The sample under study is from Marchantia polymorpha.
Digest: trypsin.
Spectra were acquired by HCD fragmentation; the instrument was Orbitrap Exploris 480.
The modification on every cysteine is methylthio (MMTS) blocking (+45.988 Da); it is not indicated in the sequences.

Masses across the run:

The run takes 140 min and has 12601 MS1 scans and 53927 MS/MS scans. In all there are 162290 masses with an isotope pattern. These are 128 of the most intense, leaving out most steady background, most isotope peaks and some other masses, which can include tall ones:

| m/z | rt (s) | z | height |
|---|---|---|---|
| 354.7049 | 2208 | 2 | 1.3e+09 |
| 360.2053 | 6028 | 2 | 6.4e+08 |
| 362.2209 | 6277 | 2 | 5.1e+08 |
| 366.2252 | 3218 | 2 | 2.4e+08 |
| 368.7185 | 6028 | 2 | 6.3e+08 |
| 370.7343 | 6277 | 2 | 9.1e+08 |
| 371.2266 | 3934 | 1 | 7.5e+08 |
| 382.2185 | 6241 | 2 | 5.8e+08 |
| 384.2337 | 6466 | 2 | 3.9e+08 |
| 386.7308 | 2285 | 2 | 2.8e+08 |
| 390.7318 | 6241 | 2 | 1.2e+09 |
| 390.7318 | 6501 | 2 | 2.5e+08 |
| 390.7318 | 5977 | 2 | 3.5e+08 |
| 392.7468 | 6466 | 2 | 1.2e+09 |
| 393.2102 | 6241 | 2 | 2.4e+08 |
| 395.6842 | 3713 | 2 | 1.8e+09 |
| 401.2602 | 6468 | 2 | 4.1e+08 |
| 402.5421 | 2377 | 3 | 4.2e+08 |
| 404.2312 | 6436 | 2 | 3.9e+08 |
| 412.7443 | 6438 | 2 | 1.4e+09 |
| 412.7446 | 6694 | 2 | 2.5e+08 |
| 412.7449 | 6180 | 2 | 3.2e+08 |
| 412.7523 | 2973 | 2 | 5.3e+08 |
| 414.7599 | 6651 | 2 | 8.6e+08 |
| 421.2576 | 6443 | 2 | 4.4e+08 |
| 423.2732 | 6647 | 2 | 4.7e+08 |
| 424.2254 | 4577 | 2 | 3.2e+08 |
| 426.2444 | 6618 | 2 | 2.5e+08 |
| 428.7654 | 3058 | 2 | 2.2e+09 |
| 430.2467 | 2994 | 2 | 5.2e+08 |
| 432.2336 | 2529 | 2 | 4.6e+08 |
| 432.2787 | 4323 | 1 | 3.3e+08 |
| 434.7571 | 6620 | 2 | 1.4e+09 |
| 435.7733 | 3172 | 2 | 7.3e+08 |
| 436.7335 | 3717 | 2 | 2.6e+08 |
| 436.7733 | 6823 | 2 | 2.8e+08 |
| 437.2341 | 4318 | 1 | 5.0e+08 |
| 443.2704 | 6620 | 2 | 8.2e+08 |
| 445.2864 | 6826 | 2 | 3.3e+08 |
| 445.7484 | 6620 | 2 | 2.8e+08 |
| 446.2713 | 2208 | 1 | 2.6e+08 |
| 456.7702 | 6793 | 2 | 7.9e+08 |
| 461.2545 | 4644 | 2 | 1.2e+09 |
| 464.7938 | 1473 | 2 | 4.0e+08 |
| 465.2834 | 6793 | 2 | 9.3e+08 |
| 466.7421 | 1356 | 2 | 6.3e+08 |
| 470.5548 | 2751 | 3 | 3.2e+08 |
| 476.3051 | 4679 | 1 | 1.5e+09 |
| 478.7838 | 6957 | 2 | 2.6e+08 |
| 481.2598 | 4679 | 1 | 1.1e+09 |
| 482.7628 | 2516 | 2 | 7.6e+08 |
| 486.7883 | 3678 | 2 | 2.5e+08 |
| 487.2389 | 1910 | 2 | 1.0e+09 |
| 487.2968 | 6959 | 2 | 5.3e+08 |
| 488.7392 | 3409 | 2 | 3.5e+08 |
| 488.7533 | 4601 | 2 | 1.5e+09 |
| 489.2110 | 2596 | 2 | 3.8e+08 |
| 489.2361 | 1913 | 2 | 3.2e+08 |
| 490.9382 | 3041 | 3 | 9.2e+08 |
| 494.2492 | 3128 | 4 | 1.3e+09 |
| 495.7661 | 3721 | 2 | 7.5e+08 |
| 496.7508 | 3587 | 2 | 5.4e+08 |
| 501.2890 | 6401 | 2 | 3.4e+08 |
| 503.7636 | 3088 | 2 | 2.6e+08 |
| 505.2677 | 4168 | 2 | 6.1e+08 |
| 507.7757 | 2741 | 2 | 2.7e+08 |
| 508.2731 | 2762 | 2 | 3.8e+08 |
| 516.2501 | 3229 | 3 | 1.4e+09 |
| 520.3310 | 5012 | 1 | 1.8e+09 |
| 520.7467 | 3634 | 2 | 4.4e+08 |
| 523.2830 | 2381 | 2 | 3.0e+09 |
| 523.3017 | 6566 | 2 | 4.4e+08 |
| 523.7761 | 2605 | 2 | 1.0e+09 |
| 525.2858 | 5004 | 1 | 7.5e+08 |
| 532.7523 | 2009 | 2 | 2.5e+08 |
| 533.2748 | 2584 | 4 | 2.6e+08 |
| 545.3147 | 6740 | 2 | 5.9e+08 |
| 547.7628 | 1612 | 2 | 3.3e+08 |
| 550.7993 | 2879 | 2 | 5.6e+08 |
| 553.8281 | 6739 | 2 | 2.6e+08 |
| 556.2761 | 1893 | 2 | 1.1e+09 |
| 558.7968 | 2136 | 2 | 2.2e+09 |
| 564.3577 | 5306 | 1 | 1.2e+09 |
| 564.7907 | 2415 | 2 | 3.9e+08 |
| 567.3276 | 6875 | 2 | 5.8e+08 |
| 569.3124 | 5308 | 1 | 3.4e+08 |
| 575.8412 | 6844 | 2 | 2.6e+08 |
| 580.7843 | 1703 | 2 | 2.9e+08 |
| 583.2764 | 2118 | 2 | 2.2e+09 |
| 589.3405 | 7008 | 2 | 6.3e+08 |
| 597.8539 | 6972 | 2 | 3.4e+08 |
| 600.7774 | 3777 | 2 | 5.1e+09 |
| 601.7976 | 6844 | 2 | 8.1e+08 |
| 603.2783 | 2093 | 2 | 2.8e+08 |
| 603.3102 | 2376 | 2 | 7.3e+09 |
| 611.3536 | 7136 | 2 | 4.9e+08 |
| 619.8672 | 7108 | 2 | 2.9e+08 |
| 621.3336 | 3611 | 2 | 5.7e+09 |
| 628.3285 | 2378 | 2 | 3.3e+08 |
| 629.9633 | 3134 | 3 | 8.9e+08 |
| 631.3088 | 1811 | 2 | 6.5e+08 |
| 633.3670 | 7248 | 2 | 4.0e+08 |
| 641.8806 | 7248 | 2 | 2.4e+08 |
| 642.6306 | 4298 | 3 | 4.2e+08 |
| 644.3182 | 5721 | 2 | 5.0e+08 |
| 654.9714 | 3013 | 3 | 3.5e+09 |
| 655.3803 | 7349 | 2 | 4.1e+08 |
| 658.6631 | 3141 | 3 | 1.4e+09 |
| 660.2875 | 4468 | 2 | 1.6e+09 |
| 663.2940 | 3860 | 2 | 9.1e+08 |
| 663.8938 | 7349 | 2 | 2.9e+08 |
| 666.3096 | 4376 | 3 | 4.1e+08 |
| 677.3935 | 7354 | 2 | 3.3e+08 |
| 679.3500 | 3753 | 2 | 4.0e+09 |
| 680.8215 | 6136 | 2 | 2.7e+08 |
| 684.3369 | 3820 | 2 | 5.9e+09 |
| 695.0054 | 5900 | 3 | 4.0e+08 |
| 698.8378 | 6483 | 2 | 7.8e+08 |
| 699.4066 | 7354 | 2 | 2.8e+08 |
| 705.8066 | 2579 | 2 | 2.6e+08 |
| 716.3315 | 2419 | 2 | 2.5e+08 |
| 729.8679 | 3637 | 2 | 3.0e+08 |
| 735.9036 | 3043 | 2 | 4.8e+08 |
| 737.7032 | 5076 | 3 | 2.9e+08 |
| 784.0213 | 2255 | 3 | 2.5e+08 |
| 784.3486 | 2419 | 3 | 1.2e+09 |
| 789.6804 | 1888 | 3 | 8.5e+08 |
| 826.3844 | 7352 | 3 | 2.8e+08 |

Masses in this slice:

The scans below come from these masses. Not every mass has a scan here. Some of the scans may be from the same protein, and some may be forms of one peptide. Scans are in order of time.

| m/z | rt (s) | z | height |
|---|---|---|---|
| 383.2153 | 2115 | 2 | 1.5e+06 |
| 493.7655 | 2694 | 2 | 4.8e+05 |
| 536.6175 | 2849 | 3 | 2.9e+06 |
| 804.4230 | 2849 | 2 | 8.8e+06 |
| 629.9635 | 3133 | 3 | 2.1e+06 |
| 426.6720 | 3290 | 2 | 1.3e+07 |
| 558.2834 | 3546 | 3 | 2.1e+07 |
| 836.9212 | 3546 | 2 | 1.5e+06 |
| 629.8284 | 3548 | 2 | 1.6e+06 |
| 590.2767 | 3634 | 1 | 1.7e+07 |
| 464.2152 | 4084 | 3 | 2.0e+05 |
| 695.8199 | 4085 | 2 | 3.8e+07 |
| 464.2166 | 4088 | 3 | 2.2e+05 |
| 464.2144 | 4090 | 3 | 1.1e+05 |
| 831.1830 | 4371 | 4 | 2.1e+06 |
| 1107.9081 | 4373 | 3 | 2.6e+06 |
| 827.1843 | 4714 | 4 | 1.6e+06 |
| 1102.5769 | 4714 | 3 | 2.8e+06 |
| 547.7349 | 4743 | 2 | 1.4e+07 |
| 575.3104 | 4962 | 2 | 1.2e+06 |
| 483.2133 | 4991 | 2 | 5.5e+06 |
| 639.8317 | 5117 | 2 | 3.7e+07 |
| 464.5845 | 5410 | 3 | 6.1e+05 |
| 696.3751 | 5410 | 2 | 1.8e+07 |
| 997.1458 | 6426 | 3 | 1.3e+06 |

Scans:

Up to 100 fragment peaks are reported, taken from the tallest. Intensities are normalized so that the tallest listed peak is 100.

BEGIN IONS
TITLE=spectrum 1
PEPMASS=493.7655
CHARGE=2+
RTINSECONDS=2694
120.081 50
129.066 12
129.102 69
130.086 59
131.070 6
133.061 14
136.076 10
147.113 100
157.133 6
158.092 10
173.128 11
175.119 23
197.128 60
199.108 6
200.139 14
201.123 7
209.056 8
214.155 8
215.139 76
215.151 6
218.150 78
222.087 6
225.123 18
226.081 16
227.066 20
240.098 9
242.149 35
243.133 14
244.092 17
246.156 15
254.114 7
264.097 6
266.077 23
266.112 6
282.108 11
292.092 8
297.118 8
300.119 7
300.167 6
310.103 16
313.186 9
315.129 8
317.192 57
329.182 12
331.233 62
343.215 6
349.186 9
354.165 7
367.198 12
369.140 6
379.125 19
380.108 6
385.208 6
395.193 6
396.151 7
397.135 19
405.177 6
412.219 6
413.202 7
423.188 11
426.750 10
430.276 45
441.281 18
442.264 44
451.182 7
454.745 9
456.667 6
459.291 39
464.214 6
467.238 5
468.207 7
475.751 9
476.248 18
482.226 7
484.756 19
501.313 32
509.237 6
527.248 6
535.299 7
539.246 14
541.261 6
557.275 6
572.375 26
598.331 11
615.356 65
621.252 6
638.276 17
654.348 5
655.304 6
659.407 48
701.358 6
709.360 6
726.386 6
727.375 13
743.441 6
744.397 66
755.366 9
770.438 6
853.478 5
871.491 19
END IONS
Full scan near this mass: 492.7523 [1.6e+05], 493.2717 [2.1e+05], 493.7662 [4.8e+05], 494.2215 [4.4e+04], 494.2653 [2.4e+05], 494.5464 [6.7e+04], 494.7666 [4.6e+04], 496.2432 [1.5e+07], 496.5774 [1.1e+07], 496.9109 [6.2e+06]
Putative peptide: ELENAIAAR 99%
Protein: Structural maintenance of chromosomes protein (Mp_1g04330, A0AAF6ALE5)
Fragment matches: 215.14 (a2); 744.40 (y7); 615.36 (y6); 317.19 (y3); 430.28 (y4); 501.31 (y5); 175.12 (y1); 484.76 (p-H2O 2+); 225.12 (b2-H2O); 246.16 (y2); 539.25 (b5-H2O); 243.13 (b2); 727.38 (y7-NH3); 598.33 (y6-NH3); 158.09 (y1-NH3); 315.13 (internal-ENA); 297.12 (internal-ENA-H2O); 354.17 (b3-H2O); 468.21 (b4-H2O); 300.17 (y3-NH3); 726.39 (y7-H2O)

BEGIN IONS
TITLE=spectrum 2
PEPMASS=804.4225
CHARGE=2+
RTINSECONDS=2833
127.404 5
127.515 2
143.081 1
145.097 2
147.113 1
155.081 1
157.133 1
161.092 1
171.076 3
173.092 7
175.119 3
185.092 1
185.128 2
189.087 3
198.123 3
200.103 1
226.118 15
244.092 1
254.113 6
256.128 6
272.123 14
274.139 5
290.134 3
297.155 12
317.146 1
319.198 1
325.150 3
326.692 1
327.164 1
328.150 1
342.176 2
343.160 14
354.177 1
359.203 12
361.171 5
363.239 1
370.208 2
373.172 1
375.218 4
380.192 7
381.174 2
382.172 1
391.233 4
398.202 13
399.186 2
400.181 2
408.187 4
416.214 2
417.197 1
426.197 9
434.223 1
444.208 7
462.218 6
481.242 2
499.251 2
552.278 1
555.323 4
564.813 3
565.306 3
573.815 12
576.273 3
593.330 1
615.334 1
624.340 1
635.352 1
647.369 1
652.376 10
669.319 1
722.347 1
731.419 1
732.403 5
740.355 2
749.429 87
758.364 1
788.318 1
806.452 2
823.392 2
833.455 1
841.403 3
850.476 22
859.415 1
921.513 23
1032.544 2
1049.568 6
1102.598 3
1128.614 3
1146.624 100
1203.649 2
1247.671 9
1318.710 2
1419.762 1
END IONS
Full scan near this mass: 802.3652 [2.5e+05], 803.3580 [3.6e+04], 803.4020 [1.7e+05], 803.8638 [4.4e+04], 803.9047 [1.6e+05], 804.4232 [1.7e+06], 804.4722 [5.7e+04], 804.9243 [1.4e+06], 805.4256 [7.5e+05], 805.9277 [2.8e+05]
Putative peptide: STTATPQATPPPVPSR 99%
Protein: Lipoyl-binding domain-containing protein (AXG93_1335s1120, A0A176W7L6)
Fragment matches: 1146.62 (y11); 749.43 (y7); 921.51 (y9); 850.48 (y8); 226.12 (internal-PQ); 272.12 (b3-H2O); 343.16 (b4-H2O); 398.20 (internal-ATPQ); 573.82 (y11 2+); 359.20 (y3); 297.16 (internal-PQA); 652.38 (y6); 1247.67 (y12); 173.09 (internal-TA); 444.21 (b5-H2O); 256.13 (internal-TTA-H2O); 1049.57 (y10); 462.22 (b5); 732.40 (y7-NH3); 274.14 (internal-TTA); 361.17 (b4); 391.23 (internal-PPPV); 555.32 (y5); 1128.61 (y11-H2O); 175.12 (y1); 189.09 (b2); 841.40 (b9-H2O); 290.13 (b3); 198.12 (internal-PQ-CO); 565.31 (y11-NH3 2+); 564.81 (y11-H2O 2+); 171.08 (b2-H2O); 1318.71 (y13); 1032.54 (y10-NH3); 740.36 (b8-H2O); 145.10 (internal-TA-CO); 342.18 (y3-NH3); 1419.76 (y14); 161.09 (a2); 669.32 (b7-H2O); 859.42 (b9); 155.08 (internal-TA-H2O); 624.34 (y12 2+); 434.22 (a5); 185.09 (internal-PS); 635.35 (y6-NH3); 731.42 (y7-H2O); 615.33 (y12-H2O 2+); 758.36 (b8); 833.46 (y8-NH3); 327.16 (internal-TPQ); 200.10 (internal-QA)

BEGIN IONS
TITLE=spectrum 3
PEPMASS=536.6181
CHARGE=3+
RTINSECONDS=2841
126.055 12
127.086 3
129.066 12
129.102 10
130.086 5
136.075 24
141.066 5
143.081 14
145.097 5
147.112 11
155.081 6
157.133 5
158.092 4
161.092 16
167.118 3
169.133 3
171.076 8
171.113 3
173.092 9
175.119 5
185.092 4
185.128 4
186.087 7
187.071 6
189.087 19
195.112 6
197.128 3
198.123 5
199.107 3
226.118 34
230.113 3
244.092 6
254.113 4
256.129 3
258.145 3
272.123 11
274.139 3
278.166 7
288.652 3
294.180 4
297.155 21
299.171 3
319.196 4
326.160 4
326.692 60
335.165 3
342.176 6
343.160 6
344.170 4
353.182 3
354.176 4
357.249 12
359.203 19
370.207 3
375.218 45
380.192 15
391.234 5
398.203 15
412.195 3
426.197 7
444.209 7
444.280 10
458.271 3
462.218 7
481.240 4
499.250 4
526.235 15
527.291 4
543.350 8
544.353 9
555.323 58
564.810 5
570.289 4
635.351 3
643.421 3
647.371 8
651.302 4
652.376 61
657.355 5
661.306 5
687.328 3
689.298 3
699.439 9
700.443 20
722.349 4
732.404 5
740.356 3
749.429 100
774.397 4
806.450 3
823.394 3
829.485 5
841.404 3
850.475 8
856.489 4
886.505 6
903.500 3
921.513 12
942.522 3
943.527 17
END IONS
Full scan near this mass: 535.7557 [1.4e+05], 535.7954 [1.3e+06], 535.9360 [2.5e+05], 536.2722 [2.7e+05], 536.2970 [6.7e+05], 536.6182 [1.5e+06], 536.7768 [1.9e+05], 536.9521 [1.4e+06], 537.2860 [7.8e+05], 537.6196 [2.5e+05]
Same neutral mass as scan 2, at another charge and at about the same time. The peaks in common include scan 2's b5, y1, y3, y5, y6, y7, y8 and y9.
Putative peptide: STTATPQATPPPVPSR 99%
Protein: Lipoyl-binding domain-containing protein (AXG93_1335s1120, A0A176W7L6)
Fragment matches: 749.43 (y7); 652.38 (y6); 326.69 (y6 2+); 555.32 (y5); 375.22 (y7 2+); 226.12 (internal-PQ); 297.16 (internal-PQA); 189.09 (b2); 359.20 (y3); 161.09 (a2); 398.20 (internal-ATPQ); 921.51 (y9); 272.12 (b3-H2O); 173.09 (internal-TA); 850.48 (y8); 171.08 (b2-H2O); 278.17 (y5 2+); 462.22 (b5); 444.21 (b5-H2O); 195.11 (internal-PP); 155.08 (internal-TA-H2O); 342.18 (y3-NH3); 343.16 (b4-H2O); 564.81 (y11-H2O 2+); 145.10 (internal-TA-CO); 391.23 (internal-PPPV); 732.40 (y7-NH3); 198.12 (internal-PQ-CO); 175.12 (y1); 185.09 (internal-PS); 158.09 (y1-NH3); 294.18 (internal-PPV); 171.11 (internal-TP-CO); 740.36 (b8-H2O); 169.13 (internal-PV-CO); 458.27 (y4); 903.50 (y9-H2O); 167.12 (internal-PP-CO); 256.13 (internal-TTA-H2O); 274.14 (internal-TTA); 635.35 (y6-NH3); 687.33 (b7); 841.40 (b9-H2O); 197.13 (internal-PV); 199.11 (internal-TP)

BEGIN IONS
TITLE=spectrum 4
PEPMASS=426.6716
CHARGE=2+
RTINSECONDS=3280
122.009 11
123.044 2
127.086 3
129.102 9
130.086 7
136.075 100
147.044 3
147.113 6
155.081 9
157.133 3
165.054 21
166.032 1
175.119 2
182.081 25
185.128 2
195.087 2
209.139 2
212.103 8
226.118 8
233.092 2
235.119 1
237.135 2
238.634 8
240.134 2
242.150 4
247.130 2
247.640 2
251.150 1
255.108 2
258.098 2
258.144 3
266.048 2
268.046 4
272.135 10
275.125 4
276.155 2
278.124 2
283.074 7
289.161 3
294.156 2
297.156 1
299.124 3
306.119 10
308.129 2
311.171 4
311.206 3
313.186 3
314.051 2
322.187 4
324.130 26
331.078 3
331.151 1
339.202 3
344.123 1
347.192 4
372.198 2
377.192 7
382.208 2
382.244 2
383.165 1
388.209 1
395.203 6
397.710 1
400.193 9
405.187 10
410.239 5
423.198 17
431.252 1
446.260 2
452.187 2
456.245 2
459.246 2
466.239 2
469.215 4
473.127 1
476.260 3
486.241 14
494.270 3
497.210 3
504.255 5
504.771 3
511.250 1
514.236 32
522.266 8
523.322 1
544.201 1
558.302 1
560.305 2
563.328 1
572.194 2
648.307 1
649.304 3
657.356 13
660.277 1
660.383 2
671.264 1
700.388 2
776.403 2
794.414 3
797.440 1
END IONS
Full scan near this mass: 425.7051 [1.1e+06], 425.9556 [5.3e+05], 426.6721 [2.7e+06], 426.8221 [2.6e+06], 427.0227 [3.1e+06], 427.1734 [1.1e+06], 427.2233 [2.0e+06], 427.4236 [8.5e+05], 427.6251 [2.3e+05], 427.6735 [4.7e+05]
Putative peptide: EGHVVCY 80%; else another sequence or form 20%
Protein: Lipoyl-binding domain-containing protein (AXG93_1335s1120, A0A176W7L6), if the peptide is right
Fragment matches: 136.08 (imm Y); 324.13 (b3); 182.08 (y1); 423.20 (b4); 405.19 (b4-H2O); 306.12 (b3-H2O); 522.27 (b5); 212.10 (b4 2+); 395.20 (a4); 504.26 (b5-H2O); 331.08 (y2); 494.27 (a5); 294.16 (internal-GHV); 671.26 (b6)

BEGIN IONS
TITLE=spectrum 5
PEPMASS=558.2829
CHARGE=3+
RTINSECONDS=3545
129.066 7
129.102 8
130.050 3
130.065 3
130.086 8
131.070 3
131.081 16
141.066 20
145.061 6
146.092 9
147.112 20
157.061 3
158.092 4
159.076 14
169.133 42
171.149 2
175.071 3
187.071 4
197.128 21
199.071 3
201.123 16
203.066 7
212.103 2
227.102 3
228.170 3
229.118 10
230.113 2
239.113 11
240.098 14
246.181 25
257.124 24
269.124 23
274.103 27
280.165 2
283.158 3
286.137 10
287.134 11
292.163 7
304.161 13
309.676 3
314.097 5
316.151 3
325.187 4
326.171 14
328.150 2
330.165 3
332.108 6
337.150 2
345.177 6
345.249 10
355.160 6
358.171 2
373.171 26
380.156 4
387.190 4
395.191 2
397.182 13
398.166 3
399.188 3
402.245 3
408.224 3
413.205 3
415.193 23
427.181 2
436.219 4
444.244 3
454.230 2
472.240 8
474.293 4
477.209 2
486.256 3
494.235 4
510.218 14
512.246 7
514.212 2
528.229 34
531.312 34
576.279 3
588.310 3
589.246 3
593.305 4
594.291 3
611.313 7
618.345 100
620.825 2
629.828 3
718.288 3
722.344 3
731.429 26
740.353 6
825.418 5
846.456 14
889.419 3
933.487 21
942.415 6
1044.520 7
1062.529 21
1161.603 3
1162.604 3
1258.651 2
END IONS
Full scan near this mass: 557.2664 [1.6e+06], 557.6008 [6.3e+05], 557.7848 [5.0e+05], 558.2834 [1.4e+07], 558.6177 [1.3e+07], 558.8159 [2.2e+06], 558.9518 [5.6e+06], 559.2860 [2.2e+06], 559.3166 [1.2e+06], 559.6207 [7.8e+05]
Putative peptide: GTQQPVESDISGEVVK 99%
Protein: Lipoyl-binding domain-containing protein (AXG93_1335s1120, A0A176W7L6)
Fragment matches: 618.35 (y6); 169.13 (internal-PV-CO); 531.31 (y5); 528.23 (internal-PVESD); 274.10 (internal-SGE); 373.17 (internal-DISG); 731.43 (y7); 246.18 (y2); 257.12 (internal-QQ); 269.12 (b3-H2O); 415.19 (b4); 933.49 (y9); 197.13 (internal-PV); 1062.53 (y10); 141.07 (b2-H2O); 147.11 (y1); 131.08 (a2); 201.12 (internal-IS); 326.17 (internal-PVE); 159.08 (b2); 846.46 (y8); 397.18 (b4-H2O); 287.13 (b3); 345.25 (y3); 229.12 (internal-VE); 286.14 (internal-GEV); 129.10 (y1-H2O); 130.09 (y1-NH3); 512.25 (b5); 1044.52 (y10-H2O); 203.07 (internal-SD); 611.31 (b6); 145.06 (internal-SG); 740.35 (b7); 332.11 (internal-ESD); 942.42 (b9); 314.10 (internal-ESD-H2O); 474.29 (y4); 187.07 (internal-GE); 494.24 (b5-H2O); 593.31 (b6-H2O); 325.19 (internal-QPV); 387.19 (internal-ISGE); 629.83 (y12 2+); 594.29 (b6-NH3); 398.17 (b4-NH3); 309.68 (y6 2+); 228.17 (y2-H2O); 722.34 (b7-H2O); 1162.60 (y11 iso1); 1161.60 (y11); 413.21 (internal-PVES); 316.15 (internal-VES); 175.07 (internal-SD-CO); 212.10 (internal-TQ-H2O); 358.17 (internal-TQQ); 230.11 (internal-TQ); 1258.65 (y12); 620.83 (y12-H2O 2+); 454.23 (internal-QPVE)

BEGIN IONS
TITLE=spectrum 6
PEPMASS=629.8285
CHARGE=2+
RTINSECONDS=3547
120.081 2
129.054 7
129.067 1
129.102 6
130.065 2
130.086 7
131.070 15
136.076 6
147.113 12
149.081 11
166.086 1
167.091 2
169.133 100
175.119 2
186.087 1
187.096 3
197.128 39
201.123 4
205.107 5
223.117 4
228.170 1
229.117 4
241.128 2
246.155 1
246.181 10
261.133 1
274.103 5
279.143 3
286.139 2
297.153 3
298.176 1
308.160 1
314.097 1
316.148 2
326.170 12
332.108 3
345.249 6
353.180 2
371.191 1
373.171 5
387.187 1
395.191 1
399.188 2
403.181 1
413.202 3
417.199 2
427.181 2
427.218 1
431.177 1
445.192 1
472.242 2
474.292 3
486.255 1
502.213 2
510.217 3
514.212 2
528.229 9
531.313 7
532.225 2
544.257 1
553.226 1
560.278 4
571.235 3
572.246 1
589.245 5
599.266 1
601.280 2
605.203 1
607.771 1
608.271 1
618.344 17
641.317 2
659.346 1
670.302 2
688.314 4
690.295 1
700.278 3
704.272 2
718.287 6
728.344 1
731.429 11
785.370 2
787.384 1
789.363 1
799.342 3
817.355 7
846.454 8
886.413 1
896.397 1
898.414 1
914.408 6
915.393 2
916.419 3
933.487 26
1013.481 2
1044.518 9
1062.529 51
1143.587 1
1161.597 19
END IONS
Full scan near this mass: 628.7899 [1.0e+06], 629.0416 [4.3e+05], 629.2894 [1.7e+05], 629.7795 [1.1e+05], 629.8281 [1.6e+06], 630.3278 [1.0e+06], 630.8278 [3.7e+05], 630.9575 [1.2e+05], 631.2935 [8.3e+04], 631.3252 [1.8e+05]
Against scan 5, this peptide measures about 414.18 Da lighter. The peaks in common include that scan's y4, y5, y6, y7, y8, y9, y10 and y11. Moved by the same mass: scan 5's b6 to 197.13 (b2 here), b7 to 326.17 (b3 here), b9 to 528.23 (b5 here).
Putative peptide: PVESDISGEVVK 99%
Protein: Lipoyl-binding domain-containing protein (AXG93_1335s1120, A0A176W7L6)
Fragment matches: 169.13 (a2); 1062.53 (y10); 197.13 (b2); 933.49 (y9); 1161.60 (y11); 618.34 (y6); 326.17 (b3); 147.11 (y1); 731.43 (y7); 246.18 (y2); 1044.52 (y10-H2O); 528.23 (b5); 846.45 (y8); 531.31 (y5); 130.09 (y1-NH3); 914.41 (b9); 345.25 (y3); 129.10 (y1-H2O); 274.10 (internal-SGE); 373.17 (internal-DISG); 201.12 (internal-IS); 229.12 (internal-VE); 332.11 (internal-ESD); 413.20 (b4); 474.29 (y4); 510.22 (b5-H2O); 641.32 (b6); 286.14 (internal-GEV); 1013.48 (b10); 316.15 (internal-VES); 785.37 (b8); 445.19 (internal-ESDI); 314.10 (internal-ESD-H2O); 431.18 (internal-VESD); 886.41 (a9); 896.40 (b9-H2O); 228.17 (y2-H2O); 403.18 (internal-SDIS); 298.18 (a3); 728.34 (b7); 308.16 (b3-H2O); 395.19 (b4-H2O); 1143.59 (y11-H2O); 387.19 (internal-ISGE)

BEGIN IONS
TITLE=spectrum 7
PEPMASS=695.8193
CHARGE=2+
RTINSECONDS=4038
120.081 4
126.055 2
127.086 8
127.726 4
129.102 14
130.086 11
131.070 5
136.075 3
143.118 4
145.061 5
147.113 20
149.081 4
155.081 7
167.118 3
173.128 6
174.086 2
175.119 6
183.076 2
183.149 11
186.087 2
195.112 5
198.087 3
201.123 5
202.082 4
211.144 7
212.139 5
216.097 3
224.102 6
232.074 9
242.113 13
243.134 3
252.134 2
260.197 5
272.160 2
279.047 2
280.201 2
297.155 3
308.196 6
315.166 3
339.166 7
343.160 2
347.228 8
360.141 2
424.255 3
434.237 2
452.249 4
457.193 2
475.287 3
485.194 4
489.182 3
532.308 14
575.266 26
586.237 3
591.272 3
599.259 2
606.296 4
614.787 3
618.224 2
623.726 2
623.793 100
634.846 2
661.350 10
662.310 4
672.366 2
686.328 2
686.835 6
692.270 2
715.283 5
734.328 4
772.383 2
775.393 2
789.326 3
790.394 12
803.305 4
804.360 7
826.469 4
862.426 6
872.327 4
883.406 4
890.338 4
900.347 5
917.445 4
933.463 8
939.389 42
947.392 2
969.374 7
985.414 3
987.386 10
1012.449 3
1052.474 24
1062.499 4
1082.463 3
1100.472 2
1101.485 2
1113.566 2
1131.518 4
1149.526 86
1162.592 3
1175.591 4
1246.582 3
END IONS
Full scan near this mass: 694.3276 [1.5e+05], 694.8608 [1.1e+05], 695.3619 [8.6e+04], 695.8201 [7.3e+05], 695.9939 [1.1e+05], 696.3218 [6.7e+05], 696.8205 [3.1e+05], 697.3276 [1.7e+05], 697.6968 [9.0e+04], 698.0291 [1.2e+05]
Putative peptide: SGPPLCEEGQSIK 99%
Protein: Lipoyl-binding domain-containing protein (AXG93_1335s1120, A0A176W7L6)
Fragment matches: 623.79 (y11 2+); 1149.53 (y10); 939.39 (y8); 575.27 (y10 2+); 1052.47 (y9); 147.11 (y1); 129.10 (y1-H2O); 532.31 (y5); 242.11 (b3); 790.39 (y7); 183.15 (internal-PL-CO); 130.09 (y1-NH3); 661.35 (y6); 347.23 (y3); 127.09 (internal-GP-CO); 211.14 (internal-PL); 339.17 (b4); 155.08 (internal-GP); 308.20 (internal-PPL); 224.10 (b3-H2O); 145.06 (b2); 715.28 (internal-PPLCEE); 260.20 (y2); 195.11 (internal-PP); 452.25 (b5); 1131.52 (y10-H2O); 614.79 (y11-H2O 2+); 167.12 (internal-PP-CO); 424.26 (a5); 475.29 (y4); 489.18 (internal-PLCE); 1246.58 (y11); 586.24 (internal-PPLCE); 198.09 (internal-QS-H2O); 216.10 (internal-QS); 457.19 (internal-PPLC); 772.38 (y7-H2O); 618.22 (internal-PLCEE); 434.24 (b5-H2O); 252.13 (internal-GPP); 360.14 (internal-PLC); 279.05 (internal-CE); 186.09 (internal-GQ)
Likely also present: SLAAAEEDADPVISNQEGNR (3+, m/z 695.99): 175.12 (y1); 201.12 (b2); 272.16 (b3); 804.36 (y7); 917.45 (y8); 1113.57 (y10)

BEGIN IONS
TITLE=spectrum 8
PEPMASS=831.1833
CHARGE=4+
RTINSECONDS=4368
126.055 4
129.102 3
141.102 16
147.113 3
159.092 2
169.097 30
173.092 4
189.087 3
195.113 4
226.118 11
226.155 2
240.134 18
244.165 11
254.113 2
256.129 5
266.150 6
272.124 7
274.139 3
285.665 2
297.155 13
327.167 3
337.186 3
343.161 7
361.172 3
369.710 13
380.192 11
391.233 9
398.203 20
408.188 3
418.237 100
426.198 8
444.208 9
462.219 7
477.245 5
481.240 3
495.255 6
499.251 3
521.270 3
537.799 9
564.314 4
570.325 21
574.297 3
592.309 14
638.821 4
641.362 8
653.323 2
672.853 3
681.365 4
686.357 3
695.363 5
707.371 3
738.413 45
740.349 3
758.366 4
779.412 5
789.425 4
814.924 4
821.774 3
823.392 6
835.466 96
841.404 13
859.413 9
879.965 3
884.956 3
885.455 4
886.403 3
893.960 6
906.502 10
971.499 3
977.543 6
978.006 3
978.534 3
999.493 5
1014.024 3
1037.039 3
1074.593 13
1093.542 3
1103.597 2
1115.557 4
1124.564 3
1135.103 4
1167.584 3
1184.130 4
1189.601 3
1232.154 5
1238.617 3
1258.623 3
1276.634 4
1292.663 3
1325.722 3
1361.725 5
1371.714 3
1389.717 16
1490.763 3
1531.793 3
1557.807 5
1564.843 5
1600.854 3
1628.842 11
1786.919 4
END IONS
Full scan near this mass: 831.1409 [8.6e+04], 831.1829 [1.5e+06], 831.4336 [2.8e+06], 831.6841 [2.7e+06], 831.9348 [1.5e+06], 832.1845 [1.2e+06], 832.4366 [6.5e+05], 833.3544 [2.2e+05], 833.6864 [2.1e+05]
Compared with scan 3, the neutral mass is about 1713.87 Da heavier. Shared peaks include that scan's b2 and b5. Shifted by that mass, divided by the ion's charge: scan 3's y5 2+ to 1135.10 (y23 2+ here), y7 2+ to 1232.15 (y25 2+ here).
Putative peptide: STTATPQATPPPVPSRPM(ox)VDSLPAAPPAPASAPK 99%
Protein: Lipoyl-binding domain-containing protein (AXG93_1335s1120, A0A176W7L6)
Fragment matches: 418.24 (y9 2+); 835.47 (y9); 738.41 (y8); 169.10 (internal-PA); 570.33 (y6); 398.20 (internal-ATPQ); 240.13 (internal-PAA); 141.10 (internal-PA-CO); 592.31 (internal-PQATPP); 841.40 (b9-H2O); 297.16 (internal-PQA); 369.71 (y8 2+); 1074.59 (y12); 226.12 (internal-PQ); 244.17 (y2); 906.50 (y10); 391.23 (internal-PPPV); 444.21 (b5-H2O); 537.80 (y12 2+); 859.41 (b9); 641.36 (y7); 462.22 (b5); 343.16 (b4-H2O); 272.12 (b3-H2O); 495.26 (internal-PQATP); 266.15 (internal-APP); 977.54 (y11); 1232.15 (y25 2+); 256.13 (internal-PAS); 195.11 (internal-PP); 1115.56 (b22-H2O 2+); 789.43 (y24 3+); 173.09 (internal-TA); 758.37 (b8); 1135.10 (y23 2+); 361.17 (b4); 1371.71 (y15-H2O); 740.35 (b8-H2O); 1037.04 (y21 2+); 327.17 (internal-TPQ); 521.27 (internal-PPAPAS); 274.14 (internal-TTA); 821.77 (y25 3+); 337.19 (internal-PAAP); 1124.56 (b22 2+); 1292.66 (b26 2+); 189.09 (b2); 147.11 (y1); 129.10 (y1-H2O); 226.16 (y2-H2O); 285.67 (y6 2+)

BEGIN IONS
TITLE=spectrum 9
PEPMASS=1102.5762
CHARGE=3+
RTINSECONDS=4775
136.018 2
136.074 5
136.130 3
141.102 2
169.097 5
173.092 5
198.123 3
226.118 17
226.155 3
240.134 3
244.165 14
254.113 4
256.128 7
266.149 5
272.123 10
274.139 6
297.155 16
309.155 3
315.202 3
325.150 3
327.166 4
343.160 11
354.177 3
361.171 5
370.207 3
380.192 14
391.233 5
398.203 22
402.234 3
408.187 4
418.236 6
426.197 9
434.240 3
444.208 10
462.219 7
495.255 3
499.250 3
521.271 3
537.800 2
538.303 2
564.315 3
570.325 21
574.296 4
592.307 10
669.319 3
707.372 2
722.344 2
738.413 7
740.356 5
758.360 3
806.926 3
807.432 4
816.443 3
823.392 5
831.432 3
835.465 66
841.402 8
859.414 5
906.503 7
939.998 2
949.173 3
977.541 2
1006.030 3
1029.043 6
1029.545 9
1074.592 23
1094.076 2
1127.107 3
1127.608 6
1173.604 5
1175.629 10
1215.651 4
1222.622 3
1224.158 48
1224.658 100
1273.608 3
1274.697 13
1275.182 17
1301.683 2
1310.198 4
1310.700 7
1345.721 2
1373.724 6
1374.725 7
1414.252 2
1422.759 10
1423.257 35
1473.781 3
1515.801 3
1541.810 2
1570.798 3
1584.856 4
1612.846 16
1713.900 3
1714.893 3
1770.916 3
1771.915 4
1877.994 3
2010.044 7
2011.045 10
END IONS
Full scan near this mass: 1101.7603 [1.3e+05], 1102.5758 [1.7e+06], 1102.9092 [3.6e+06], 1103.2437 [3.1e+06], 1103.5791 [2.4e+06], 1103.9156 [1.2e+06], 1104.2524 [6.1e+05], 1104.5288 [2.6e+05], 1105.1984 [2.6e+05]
Compared with scan 8, the neutral mass is about 16.00 Da lighter. The peaks in common include scan 8's y6, y8, y9, y9 2+, y10, y11, y12 and y12 2+. Moved by the same mass, divided by the ion's charge: scan 8's y21 2+ to 1029.04, y23 2+ to 1127.11, y25 2+ to 1224.16.
Putative peptide: STTATPQATPPPVPSRPMVDSLPAAPPAPASAPK 99%
Protein: Lipoyl-binding domain-containing protein (AXG93_1335s1120, A0A176W7L6)
Fragment matches: 1224.66 (y25 2+ iso1); 835.47 (y9); 1224.16 (y25 2+); 1074.59 (y12); 398.20 (internal-ATPQ); 570.33 (y6); 226.12 (internal-PQ); 297.16 (internal-PQA); 244.17 (y2); 1274.70 (y14); 343.16 (b4-H2O); 592.31 (internal-PQATPP); 1175.63 (y24 2+); 444.21 (b5-H2O); 1422.76 (y29 2+); 272.12 (b3-H2O); 1029.55 (y21 2+ iso1); 841.40 (b9-H2O); 906.50 (y10); 462.22 (b5); 738.41 (y8); 1310.70 (y27 2+ iso1); 256.13 (internal-PAS); 418.24 (y9 2+); 1029.04 (y21 2+); 274.14 (internal-TTA); 1127.61 (y23 2+ iso1); 740.36 (b8-H2O); 266.15 (internal-APP); 173.09 (internal-TA); 361.17 (b4); 859.41 (b9); 169.10 (internal-PA); 391.23 (internal-PPPV); 327.17 (internal-TPQ); 1215.65 (y25-NH3 2+); 1310.20 (y27 2+); 240.13 (internal-PAA); 1127.11 (y23 2+); 495.26 (internal-PQATP); 315.20 (y3); 434.24 (internal-PAAPP); 669.32 (b7-H2O); 402.23 (y4); 758.36 (b8); 309.16 (internal-TPQ-H2O); 521.27 (internal-PPAPAS); 226.16 (y2-H2O); 198.12 (internal-PQ-CO); 538.30 (y12 2+ iso1); 1301.68 (y27-NH3 2+); 141.10 (internal-PA-CO); 1414.25 (y29-NH3 2+); 537.80 (y12 2+); 977.54 (y11)

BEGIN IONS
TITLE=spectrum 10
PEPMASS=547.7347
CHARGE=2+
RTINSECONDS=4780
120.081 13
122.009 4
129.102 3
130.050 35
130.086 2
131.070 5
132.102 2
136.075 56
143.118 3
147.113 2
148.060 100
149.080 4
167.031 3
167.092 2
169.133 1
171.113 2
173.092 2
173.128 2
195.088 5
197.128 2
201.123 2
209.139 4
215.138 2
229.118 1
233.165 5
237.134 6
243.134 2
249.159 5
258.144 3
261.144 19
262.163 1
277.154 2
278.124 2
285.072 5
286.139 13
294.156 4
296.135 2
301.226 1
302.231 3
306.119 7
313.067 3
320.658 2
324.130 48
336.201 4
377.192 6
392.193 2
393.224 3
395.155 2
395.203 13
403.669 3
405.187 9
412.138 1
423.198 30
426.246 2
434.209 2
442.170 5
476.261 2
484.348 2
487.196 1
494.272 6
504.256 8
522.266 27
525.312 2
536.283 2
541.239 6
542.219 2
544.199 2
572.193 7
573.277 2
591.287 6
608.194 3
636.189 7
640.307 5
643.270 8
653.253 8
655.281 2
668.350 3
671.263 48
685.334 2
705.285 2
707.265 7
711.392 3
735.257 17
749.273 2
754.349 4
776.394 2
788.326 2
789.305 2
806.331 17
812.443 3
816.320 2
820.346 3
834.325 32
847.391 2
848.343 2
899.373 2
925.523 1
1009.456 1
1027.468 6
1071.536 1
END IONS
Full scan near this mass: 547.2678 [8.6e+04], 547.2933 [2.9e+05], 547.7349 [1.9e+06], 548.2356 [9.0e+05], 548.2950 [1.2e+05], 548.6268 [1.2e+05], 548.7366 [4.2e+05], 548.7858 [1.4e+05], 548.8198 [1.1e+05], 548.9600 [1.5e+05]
Putative peptide: EGHVVCYLE 99%
Protein: Lipoyl-binding domain-containing protein (AXG93_1335s1120, A0A176W7L6)
Fragment matches: 148.06 (y1); 136.08 (imm Y); 671.26 (b6); 324.13 (b3); 130.05 (y1-H2O); 834.33 (b7); 423.20 (b4); 522.27 (b5); 261.14 (y2); 806.33 (a7); 395.20 (a4); 405.19 (b4-H2O); 504.26 (b5-H2O); 643.27 (a6); 653.25 (b6-H2O); 306.12 (b3-H2O); 237.13 (internal-HV); 494.27 (a5); 195.09 (internal-GH); 285.07 (internal-CY-CO); 249.16 (internal-YL-CO); 294.16 (internal-GHV); 209.14 (internal-HV-CO); 336.20 (internal-HVV); 393.22 (internal-GHVV); 313.07 (internal-CY); 167.09 (internal-GH-CO); 243.13 (y2-H2O); 816.32 (b7-H2O); 277.15 (internal-YL); 296.14 (a3); 412.14 (internal-VCY)

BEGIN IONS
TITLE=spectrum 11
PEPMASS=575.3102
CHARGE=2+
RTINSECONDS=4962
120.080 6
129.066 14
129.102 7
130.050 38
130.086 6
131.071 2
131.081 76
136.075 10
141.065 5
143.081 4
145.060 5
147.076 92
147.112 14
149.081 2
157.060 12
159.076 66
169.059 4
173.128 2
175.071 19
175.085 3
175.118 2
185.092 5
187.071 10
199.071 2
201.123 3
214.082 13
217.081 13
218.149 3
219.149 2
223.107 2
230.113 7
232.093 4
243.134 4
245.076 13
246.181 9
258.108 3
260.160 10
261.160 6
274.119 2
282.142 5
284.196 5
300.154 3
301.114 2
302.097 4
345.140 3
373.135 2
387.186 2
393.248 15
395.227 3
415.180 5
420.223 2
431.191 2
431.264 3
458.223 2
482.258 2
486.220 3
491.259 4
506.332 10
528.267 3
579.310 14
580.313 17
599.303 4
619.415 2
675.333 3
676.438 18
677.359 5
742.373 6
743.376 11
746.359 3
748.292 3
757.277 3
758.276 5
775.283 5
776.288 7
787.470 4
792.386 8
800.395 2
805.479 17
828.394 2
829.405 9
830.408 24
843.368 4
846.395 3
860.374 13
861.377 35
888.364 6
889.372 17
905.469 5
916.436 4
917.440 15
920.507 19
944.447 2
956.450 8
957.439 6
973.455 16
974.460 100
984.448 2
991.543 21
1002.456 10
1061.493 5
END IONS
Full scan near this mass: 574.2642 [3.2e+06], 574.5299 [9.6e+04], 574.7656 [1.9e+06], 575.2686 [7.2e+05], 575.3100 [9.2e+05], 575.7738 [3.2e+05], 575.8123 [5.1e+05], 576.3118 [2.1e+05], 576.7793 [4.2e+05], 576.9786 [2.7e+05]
Putative peptide: SAADEGLLFVK 99%
Protein: Lipoyl-binding domain-containing protein (AXG93_1335s1120, A0A176W7L6)
Fragment matches: 131.08 (a2); 159.08 (b2); 991.54 (y9); 920.51 (y8); 676.44 (y6); 805.48 (y7); 393.25 (y3); 147.11 (y1); 506.33 (y4); 246.18 (y2); 230.11 (b3); 129.10 (y1-H2O); 120.08 (imm F); 130.09 (y1-NH3); 284.20 (internal-GLL); 141.07 (b2-H2O); 282.14 (internal-EGL-H2O); 415.18 (internal-DEGL); 302.10 (internal-DEG); 787.47 (y7-H2O); 300.15 (internal-EGL); 345.14 (b4); 258.11 (internal-AAD); 431.26 (internal-GLLF); 619.42 (y5); 373.14 (internal-ADEG)

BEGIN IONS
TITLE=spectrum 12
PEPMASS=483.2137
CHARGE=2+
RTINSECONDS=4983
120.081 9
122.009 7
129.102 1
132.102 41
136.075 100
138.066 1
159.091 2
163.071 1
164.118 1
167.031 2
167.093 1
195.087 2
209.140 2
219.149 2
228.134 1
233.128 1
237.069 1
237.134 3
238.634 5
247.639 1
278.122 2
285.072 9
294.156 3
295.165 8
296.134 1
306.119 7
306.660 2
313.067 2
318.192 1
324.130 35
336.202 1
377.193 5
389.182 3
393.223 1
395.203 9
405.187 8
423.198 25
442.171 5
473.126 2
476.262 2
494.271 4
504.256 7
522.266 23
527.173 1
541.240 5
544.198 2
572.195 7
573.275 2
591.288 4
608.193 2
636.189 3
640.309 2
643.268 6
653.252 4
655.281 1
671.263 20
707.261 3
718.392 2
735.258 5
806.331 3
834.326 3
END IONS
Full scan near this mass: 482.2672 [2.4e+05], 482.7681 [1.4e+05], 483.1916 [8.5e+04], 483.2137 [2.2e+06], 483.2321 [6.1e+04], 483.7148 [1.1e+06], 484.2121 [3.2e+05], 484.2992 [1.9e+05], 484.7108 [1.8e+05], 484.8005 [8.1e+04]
Compared with scan 10, this peptide measures about 129.04 Da lighter. Shared peaks include that scan's b3, b4, b5, b6 and b7. Moved by the same mass: scan 10's y2 to 132.10 (y1 here).
Putative peptide: EGHVVCYL 98%
Protein: Lipoyl-binding domain-containing protein (AXG93_1335s1120, A0A176W7L6)
Fragment matches: 136.08 (imm Y); 132.10 (y1); 324.13 (b3); 423.20 (b4); 522.27 (b5); 671.26 (b6); 395.20 (a4); 285.07 (internal-CY-CO); 405.19 (b4-H2O); 295.17 (y2); 306.12 (b3-H2O); 504.26 (b5-H2O); 643.27 (a6); 494.27 (a5); 653.25 (b6-H2O); 237.13 (internal-HV); 834.33 (b7); 806.33 (a7); 294.16 (internal-GHV); 209.14 (internal-HV-CO); 195.09 (internal-GH); 313.07 (internal-CY); 296.13 (a3); 167.09 (internal-GH-CO); 336.20 (internal-HVV); 393.22 (internal-GHVV)

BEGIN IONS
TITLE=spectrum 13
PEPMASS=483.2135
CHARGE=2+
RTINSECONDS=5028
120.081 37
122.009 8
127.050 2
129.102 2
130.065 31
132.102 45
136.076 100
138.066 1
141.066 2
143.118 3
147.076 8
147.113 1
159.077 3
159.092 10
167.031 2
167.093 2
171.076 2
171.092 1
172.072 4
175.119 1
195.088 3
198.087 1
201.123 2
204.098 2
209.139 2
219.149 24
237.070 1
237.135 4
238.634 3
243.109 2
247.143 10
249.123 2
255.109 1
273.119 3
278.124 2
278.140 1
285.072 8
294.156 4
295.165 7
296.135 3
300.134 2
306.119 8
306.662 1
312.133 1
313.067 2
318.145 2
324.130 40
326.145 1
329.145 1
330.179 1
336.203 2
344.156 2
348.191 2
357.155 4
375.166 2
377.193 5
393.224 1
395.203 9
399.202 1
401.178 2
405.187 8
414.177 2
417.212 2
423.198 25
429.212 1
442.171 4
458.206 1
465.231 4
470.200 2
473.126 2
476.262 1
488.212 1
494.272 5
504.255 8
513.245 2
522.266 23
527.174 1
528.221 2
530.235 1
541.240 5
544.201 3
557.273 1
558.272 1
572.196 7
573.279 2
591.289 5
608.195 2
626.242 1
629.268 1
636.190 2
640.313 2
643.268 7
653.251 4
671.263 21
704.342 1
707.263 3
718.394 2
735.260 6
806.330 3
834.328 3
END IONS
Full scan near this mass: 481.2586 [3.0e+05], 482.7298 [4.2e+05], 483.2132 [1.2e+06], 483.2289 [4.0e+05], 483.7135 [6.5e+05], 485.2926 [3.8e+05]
The same precursor as scan 12. Recurring here: that scan's b3, b4, b5, b6, b7, y1 and y2.
Putative peptide: EGHVVCYL 95%
Protein: Lipoyl-binding domain-containing protein (AXG93_1335s1120, A0A176W7L6)
Fragment matches: 136.08 (imm Y); 132.10 (y1); 324.13 (b3); 423.20 (b4); 522.27 (b5); 671.26 (b6); 395.20 (a4); 306.12 (b3-H2O); 405.19 (b4-H2O); 504.26 (b5-H2O); 285.07 (internal-CY-CO); 295.17 (y2); 643.27 (a6); 494.27 (a5); 653.25 (b6-H2O); 237.14 (internal-HV); 294.16 (internal-GHV); 159.08 (a2); 806.33 (a7); 195.09 (internal-GH); 834.33 (b7); 296.14 (a3); 209.14 (internal-HV-CO); 313.07 (internal-CY); 336.20 (internal-HVV); 167.09 (internal-GH-CO); 393.22 (internal-GHVV)

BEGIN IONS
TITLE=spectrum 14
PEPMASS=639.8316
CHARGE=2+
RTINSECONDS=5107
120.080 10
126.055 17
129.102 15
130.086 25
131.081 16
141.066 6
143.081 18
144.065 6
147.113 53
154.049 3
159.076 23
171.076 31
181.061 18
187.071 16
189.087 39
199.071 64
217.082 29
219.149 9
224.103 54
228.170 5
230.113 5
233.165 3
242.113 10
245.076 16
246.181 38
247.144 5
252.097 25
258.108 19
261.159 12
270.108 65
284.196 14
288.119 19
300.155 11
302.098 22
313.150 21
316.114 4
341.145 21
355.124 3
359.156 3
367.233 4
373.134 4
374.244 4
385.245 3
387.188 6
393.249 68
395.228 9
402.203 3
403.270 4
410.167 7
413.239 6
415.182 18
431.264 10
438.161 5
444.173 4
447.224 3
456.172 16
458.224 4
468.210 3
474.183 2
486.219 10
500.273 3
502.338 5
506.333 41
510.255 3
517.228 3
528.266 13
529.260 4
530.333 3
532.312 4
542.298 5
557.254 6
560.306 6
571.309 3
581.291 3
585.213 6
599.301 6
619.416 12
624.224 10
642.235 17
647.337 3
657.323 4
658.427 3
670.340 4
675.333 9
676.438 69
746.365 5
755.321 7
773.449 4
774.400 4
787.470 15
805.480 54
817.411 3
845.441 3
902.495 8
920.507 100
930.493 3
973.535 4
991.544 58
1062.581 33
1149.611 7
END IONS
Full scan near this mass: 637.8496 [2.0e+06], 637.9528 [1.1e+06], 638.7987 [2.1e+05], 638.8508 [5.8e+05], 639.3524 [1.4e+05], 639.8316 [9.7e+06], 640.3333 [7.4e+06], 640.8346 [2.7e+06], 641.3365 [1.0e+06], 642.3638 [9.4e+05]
Relative to scan 11, this peptide measures about 129.04 Da heavier. Shared peaks include scan 11's y2, y3, y4, y5, y6, y7, y8 and y9. Moved by the same mass: scan 11's b2 to 288.12 (b3 here), b3 to 359.16 (b4 here), b4 to 474.18 (b5 here).
Putative peptide: ESAADEGLLFVK 99%
Protein: Lipoyl-binding domain-containing protein (AXG93_1335s1120, A0A176W7L6)
Fragment matches: 920.51 (y8); 676.44 (y6); 393.25 (y3); 270.11 (b3-H2O); 199.07 (b2-H2O); 991.54 (y9); 805.48 (y7); 147.11 (y1); 506.33 (y4); 189.09 (a2); 246.18 (y2); 1062.58 (y10); 217.08 (b2); 130.09 (y1-NH3); 159.08 (internal-SA); 302.10 (internal-DEG); 341.15 (b4-H2O); 288.12 (b3); 258.11 (internal-AAD); 143.08 (internal-AA); 415.18 (internal-DEGL); 642.24 (b7-H2O); 131.08 (internal-SA-CO); 456.17 (b5-H2O); 187.07 (internal-AD); 245.08 (internal-DE); 129.10 (y1-H2O); 787.47 (y7-H2O); 284.20 (internal-GLL); 261.16 (internal-LF); 619.42 (y5); 300.16 (internal-EGL); 431.26 (internal-GLLF); 120.08 (imm F); 219.15 (internal-FV-CO); 902.50 (y8-H2O); 1149.61 (y11); 755.32 (b8-H2O); 413.24 (internal-EGLL); 585.21 (b6-H2O); 141.07 (internal-SA-H2O); 247.14 (internal-FV); 228.17 (y2-H2O); 230.11 (internal-SAA); 373.13 (internal-ADEG); 316.11 (internal-ADE); 973.54 (y9-H2O); 374.24 (internal-LLF); 359.16 (b4); 233.17 (internal-LF-CO); 474.18 (b5)

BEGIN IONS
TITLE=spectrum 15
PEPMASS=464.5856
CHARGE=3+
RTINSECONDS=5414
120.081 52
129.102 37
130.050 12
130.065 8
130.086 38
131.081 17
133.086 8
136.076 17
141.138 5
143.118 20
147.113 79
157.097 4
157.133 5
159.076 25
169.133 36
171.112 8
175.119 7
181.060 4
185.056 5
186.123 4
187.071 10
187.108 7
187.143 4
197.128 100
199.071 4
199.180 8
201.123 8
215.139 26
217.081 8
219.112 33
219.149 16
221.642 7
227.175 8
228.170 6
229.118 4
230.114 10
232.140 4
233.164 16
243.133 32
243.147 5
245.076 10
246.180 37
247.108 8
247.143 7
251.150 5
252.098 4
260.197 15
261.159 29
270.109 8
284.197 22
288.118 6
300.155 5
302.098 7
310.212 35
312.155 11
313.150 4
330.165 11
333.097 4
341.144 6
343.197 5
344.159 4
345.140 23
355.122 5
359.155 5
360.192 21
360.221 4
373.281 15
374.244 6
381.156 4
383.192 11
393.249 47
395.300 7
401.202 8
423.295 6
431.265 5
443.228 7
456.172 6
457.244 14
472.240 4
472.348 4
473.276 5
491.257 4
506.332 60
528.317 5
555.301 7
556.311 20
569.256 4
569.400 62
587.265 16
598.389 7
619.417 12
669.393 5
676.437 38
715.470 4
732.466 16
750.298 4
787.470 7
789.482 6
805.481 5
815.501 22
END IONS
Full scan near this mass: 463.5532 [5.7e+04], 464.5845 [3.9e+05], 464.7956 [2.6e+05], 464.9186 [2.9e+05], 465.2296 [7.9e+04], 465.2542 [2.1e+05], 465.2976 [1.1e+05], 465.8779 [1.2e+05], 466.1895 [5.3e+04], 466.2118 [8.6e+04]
Compared with scan 14, this peptide measures about 113.09 Da heavier. The peaks in common include that scan's y1, y2, y3, y4, y5, y6 and y7. Moved by the same mass: that scan's b2 to 330.17 (b3 here), b3 to 401.20 (b4 here), b4 to 472.24 (b5 here), b5 to 587.27 (b6 here).
Putative peptide: LESAADEGLLFVK 99%
Protein: Lipoyl-binding domain-containing protein (AXG93_1335s1120, A0A176W7L6)
Fragment matches: 197.13 (y3 2+); 147.11 (y1); 506.33 (y4); 120.08 (imm F); 393.25 (y3); 130.09 (y1-NH3); 676.44 (y6); 246.18 (y2); 129.10 (y1-H2O); 310.21 (y5 2+); 243.13 (b2); 261.16 (internal-LF); 215.14 (a2); 159.08 (internal-SA); 345.14 (internal-SAAD); 284.20 (internal-GLL); 143.12 (internal-GL-CO); 131.08 (internal-SA-CO); 233.16 (internal-LF-CO); 219.15 (internal-FV-CO); 587.27 (b6); 619.42 (y5); 312.16 (b3-H2O); 330.17 (b3); 383.19 (b4-H2O); 245.08 (internal-DE); 230.11 (internal-SAA); 187.07 (internal-AD); 171.11 (internal-GL); 199.18 (internal-LL-CO); 270.11 (internal-ESA-H2O); 401.20 (b4); 227.18 (internal-LL); 217.08 (internal-ES); 787.47 (y7-H2O); 247.14 (internal-FV); 302.10 (internal-DEG); 228.17 (y2-H2O); 288.12 (internal-ESA); 374.24 (internal-LLF); 300.16 (internal-EGL); 359.16 (internal-ESAA); 805.48 (y7); 431.27 (internal-GLLF); 569.26 (b6-H2O); 472.24 (b5); 199.07 (internal-ES-H2O)

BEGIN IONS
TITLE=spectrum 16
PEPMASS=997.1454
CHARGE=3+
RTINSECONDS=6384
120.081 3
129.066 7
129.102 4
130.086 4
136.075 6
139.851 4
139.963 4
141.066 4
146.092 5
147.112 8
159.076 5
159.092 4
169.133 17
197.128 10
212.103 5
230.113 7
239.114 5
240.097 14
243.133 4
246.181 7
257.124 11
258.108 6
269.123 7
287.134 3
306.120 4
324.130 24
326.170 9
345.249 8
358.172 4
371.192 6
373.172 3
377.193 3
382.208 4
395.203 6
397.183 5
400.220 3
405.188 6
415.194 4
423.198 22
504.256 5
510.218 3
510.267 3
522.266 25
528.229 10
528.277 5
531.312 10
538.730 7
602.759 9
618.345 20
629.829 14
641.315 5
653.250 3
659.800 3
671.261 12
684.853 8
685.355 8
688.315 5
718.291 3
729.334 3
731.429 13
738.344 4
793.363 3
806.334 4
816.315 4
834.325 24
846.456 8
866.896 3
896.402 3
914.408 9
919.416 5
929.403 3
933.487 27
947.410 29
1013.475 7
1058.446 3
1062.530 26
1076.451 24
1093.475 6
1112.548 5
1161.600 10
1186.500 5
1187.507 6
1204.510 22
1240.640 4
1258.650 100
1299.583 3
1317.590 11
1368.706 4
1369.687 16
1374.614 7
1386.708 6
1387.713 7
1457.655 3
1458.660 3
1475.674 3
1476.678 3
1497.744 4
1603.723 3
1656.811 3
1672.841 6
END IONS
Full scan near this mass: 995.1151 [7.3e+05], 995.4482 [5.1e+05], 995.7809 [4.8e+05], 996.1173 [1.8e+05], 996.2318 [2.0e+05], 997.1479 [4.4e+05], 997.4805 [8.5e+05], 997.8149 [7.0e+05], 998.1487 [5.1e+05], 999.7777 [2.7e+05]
Relative to scan 5, this peptide measures about 1316.59 Da heavier. The peaks in common include scan 5's y6, y7, y8, y9, y10, y11, y12 and y12 2+. Shifted by that mass: that scan's b2 to 1475.67 (b13 here), b3 to 1603.72 (b14 here).
Putative peptide: EGHVVCYLEQLGTQQPVESDISGEVVK 99%
Protein: Lipoyl-binding domain-containing protein (AXG93_1335s1120, A0A176W7L6)
Fragment matches: 1258.65 (y12); 947.41 (b8); 933.49 (y9); 1062.53 (y10); 522.27 (b5); 834.33 (b7); 324.13 (b3); 1076.45 (b9); 423.20 (b4); 1204.51 (b10); 618.35 (y6); 169.13 (internal-PV-CO); 1369.69 (y13-NH3); 240.10 (internal-EQ-H2O); 629.83 (y12 2+); 731.43 (y7); 671.26 (b6); 1317.59 (b11); 257.12 (internal-QQ); 528.23 (internal-PVESD); 1161.60 (y11); 197.13 (internal-PV); 531.31 (y5); 326.17 (internal-PVE); 602.76 (b10 2+); 846.46 (y8); 685.36 (y13-H2O 2+ iso1); 147.11 (y1); 345.25 (y3); 684.85 (y13-H2O 2+); 1374.61 (b12); 269.12 (internal-GTQ-H2O); 1387.71 (y13 iso1); 246.18 (y2); 538.73 (b9 2+); 230.11 (internal-TQ); 395.20 (a4); 405.19 (b4-H2O); 258.11 (internal-EQ); 136.08 (imm Y); 1386.71 (y13); 371.19 (internal-LEQ); 1187.51 (b10-H2O iso1); 1672.84 (y16); 504.26 (b5-H2O); 919.42 (a8); 159.08 (a2); 641.32 (internal-PVESDI); 1186.50 (b10-H2O); 212.10 (b4 2+); 1240.64 (y12-H2O); 1497.74 (y14-NH3); 306.12 (b3-H2O); 816.32 (b7-H2O); 129.10 (y1-H2O); 806.33 (a7); 1368.71 (y13-H2O); 415.19 (internal-GTQQ); 130.09 (y1-NH3); 358.17 (internal-TQQ); 243.13 (internal-LE); 1458.66 (b13-H2O iso1); 653.25 (b6-H2O); 287.13 (internal-GTQ); 1476.68 (b13 iso1); 1457.66 (b13-H2O); 729.33 (b13-H2O 2+); 373.17 (internal-DISG); 793.36 (b14-H2O 2+); 400.22 (internal-QLGT); 1299.58 (b11-H2O); 929.40 (b8-H2O); 1475.67 (b13); 1603.72 (b14); 1058.45 (b9-H2O)

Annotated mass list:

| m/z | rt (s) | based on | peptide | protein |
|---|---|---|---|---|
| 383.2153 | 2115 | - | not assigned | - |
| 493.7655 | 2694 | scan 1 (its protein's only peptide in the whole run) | ELENAIAAR | Structural maintenance of chromosomes protein (A0AAF6ALE5) (rests on one peptide) |
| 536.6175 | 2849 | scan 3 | STTATPQATPPPVPSR | Lipoyl-binding domain-containing protein (A0A176W7L6) |
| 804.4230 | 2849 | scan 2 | STTATPQATPPPVPSR | Lipoyl-binding domain-containing protein (A0A176W7L6) |
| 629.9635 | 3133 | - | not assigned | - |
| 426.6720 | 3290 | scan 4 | EGHVVCY (uncertain) | Lipoyl-binding domain-containing protein (A0A176W7L6), if the peptide is right |
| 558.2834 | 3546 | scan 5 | GTQQPVESDISGEVVK | Lipoyl-binding domain-containing protein (A0A176W7L6) |
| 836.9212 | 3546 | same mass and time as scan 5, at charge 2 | GTQQPVESDISGEVVK | Lipoyl-binding domain-containing protein (A0A176W7L6) |
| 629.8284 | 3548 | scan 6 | PVESDISGEVVK | Lipoyl-binding domain-containing protein (A0A176W7L6) |
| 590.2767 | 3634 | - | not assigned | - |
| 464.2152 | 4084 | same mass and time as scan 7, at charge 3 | SGPPLCEEGQSIK | Lipoyl-binding domain-containing protein (A0A176W7L6) |
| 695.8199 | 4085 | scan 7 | SGPPLCEEGQSIK | Lipoyl-binding domain-containing protein (A0A176W7L6) |
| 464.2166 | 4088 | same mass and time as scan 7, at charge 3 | SGPPLCEEGQSIK | Lipoyl-binding domain-containing protein (A0A176W7L6) |
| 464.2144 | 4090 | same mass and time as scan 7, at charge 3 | SGPPLCEEGQSIK | Lipoyl-binding domain-containing protein (A0A176W7L6) |
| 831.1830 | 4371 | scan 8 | STTATPQATPPPVPSRPM(ox)VDSLPAAPPAPASAPK | Lipoyl-binding domain-containing protein (A0A176W7L6) |
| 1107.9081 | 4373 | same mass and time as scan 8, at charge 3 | STTATPQATPPPVPSRPM(ox)VDSLPAAPPAPASAPK | Lipoyl-binding domain-containing protein (A0A176W7L6) |
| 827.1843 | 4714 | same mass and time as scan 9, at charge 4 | STTATPQATPPPVPSRPMVDSLPAAPPAPASAPK | Lipoyl-binding domain-containing protein (A0A176W7L6) |
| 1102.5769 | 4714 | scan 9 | STTATPQATPPPVPSRPMVDSLPAAPPAPASAPK | Lipoyl-binding domain-containing protein (A0A176W7L6) |
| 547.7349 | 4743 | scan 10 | EGHVVCYLE | Lipoyl-binding domain-containing protein (A0A176W7L6) |
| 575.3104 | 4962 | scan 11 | SAADEGLLFVK | Lipoyl-binding domain-containing protein (A0A176W7L6) |
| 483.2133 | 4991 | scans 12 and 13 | EGHVVCYL | Lipoyl-binding domain-containing protein (A0A176W7L6) |
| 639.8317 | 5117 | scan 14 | ESAADEGLLFVK | Lipoyl-binding domain-containing protein (A0A176W7L6) |
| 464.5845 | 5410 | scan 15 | LESAADEGLLFVK | Lipoyl-binding domain-containing protein (A0A176W7L6) |
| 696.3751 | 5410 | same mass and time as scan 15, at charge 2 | LESAADEGLLFVK | Lipoyl-binding domain-containing protein (A0A176W7L6) |
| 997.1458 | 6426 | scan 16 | EGHVVCYLEQLGTQQPVESDISGEVVK | Lipoyl-binding domain-containing protein (A0A176W7L6) |

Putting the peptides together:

- Scans 2, 3, 5, 6, 7, 8, 9, 10, 11, 12, 13, 14, 15 and 16: 11 peptides of Lipoyl-binding domain-containing protein (AXG93_1335s1120, A0A176W7L6). These scans cover residues 149-182, 204-216 and 233-272 of its 301 residues. Scan 4 may belong here too.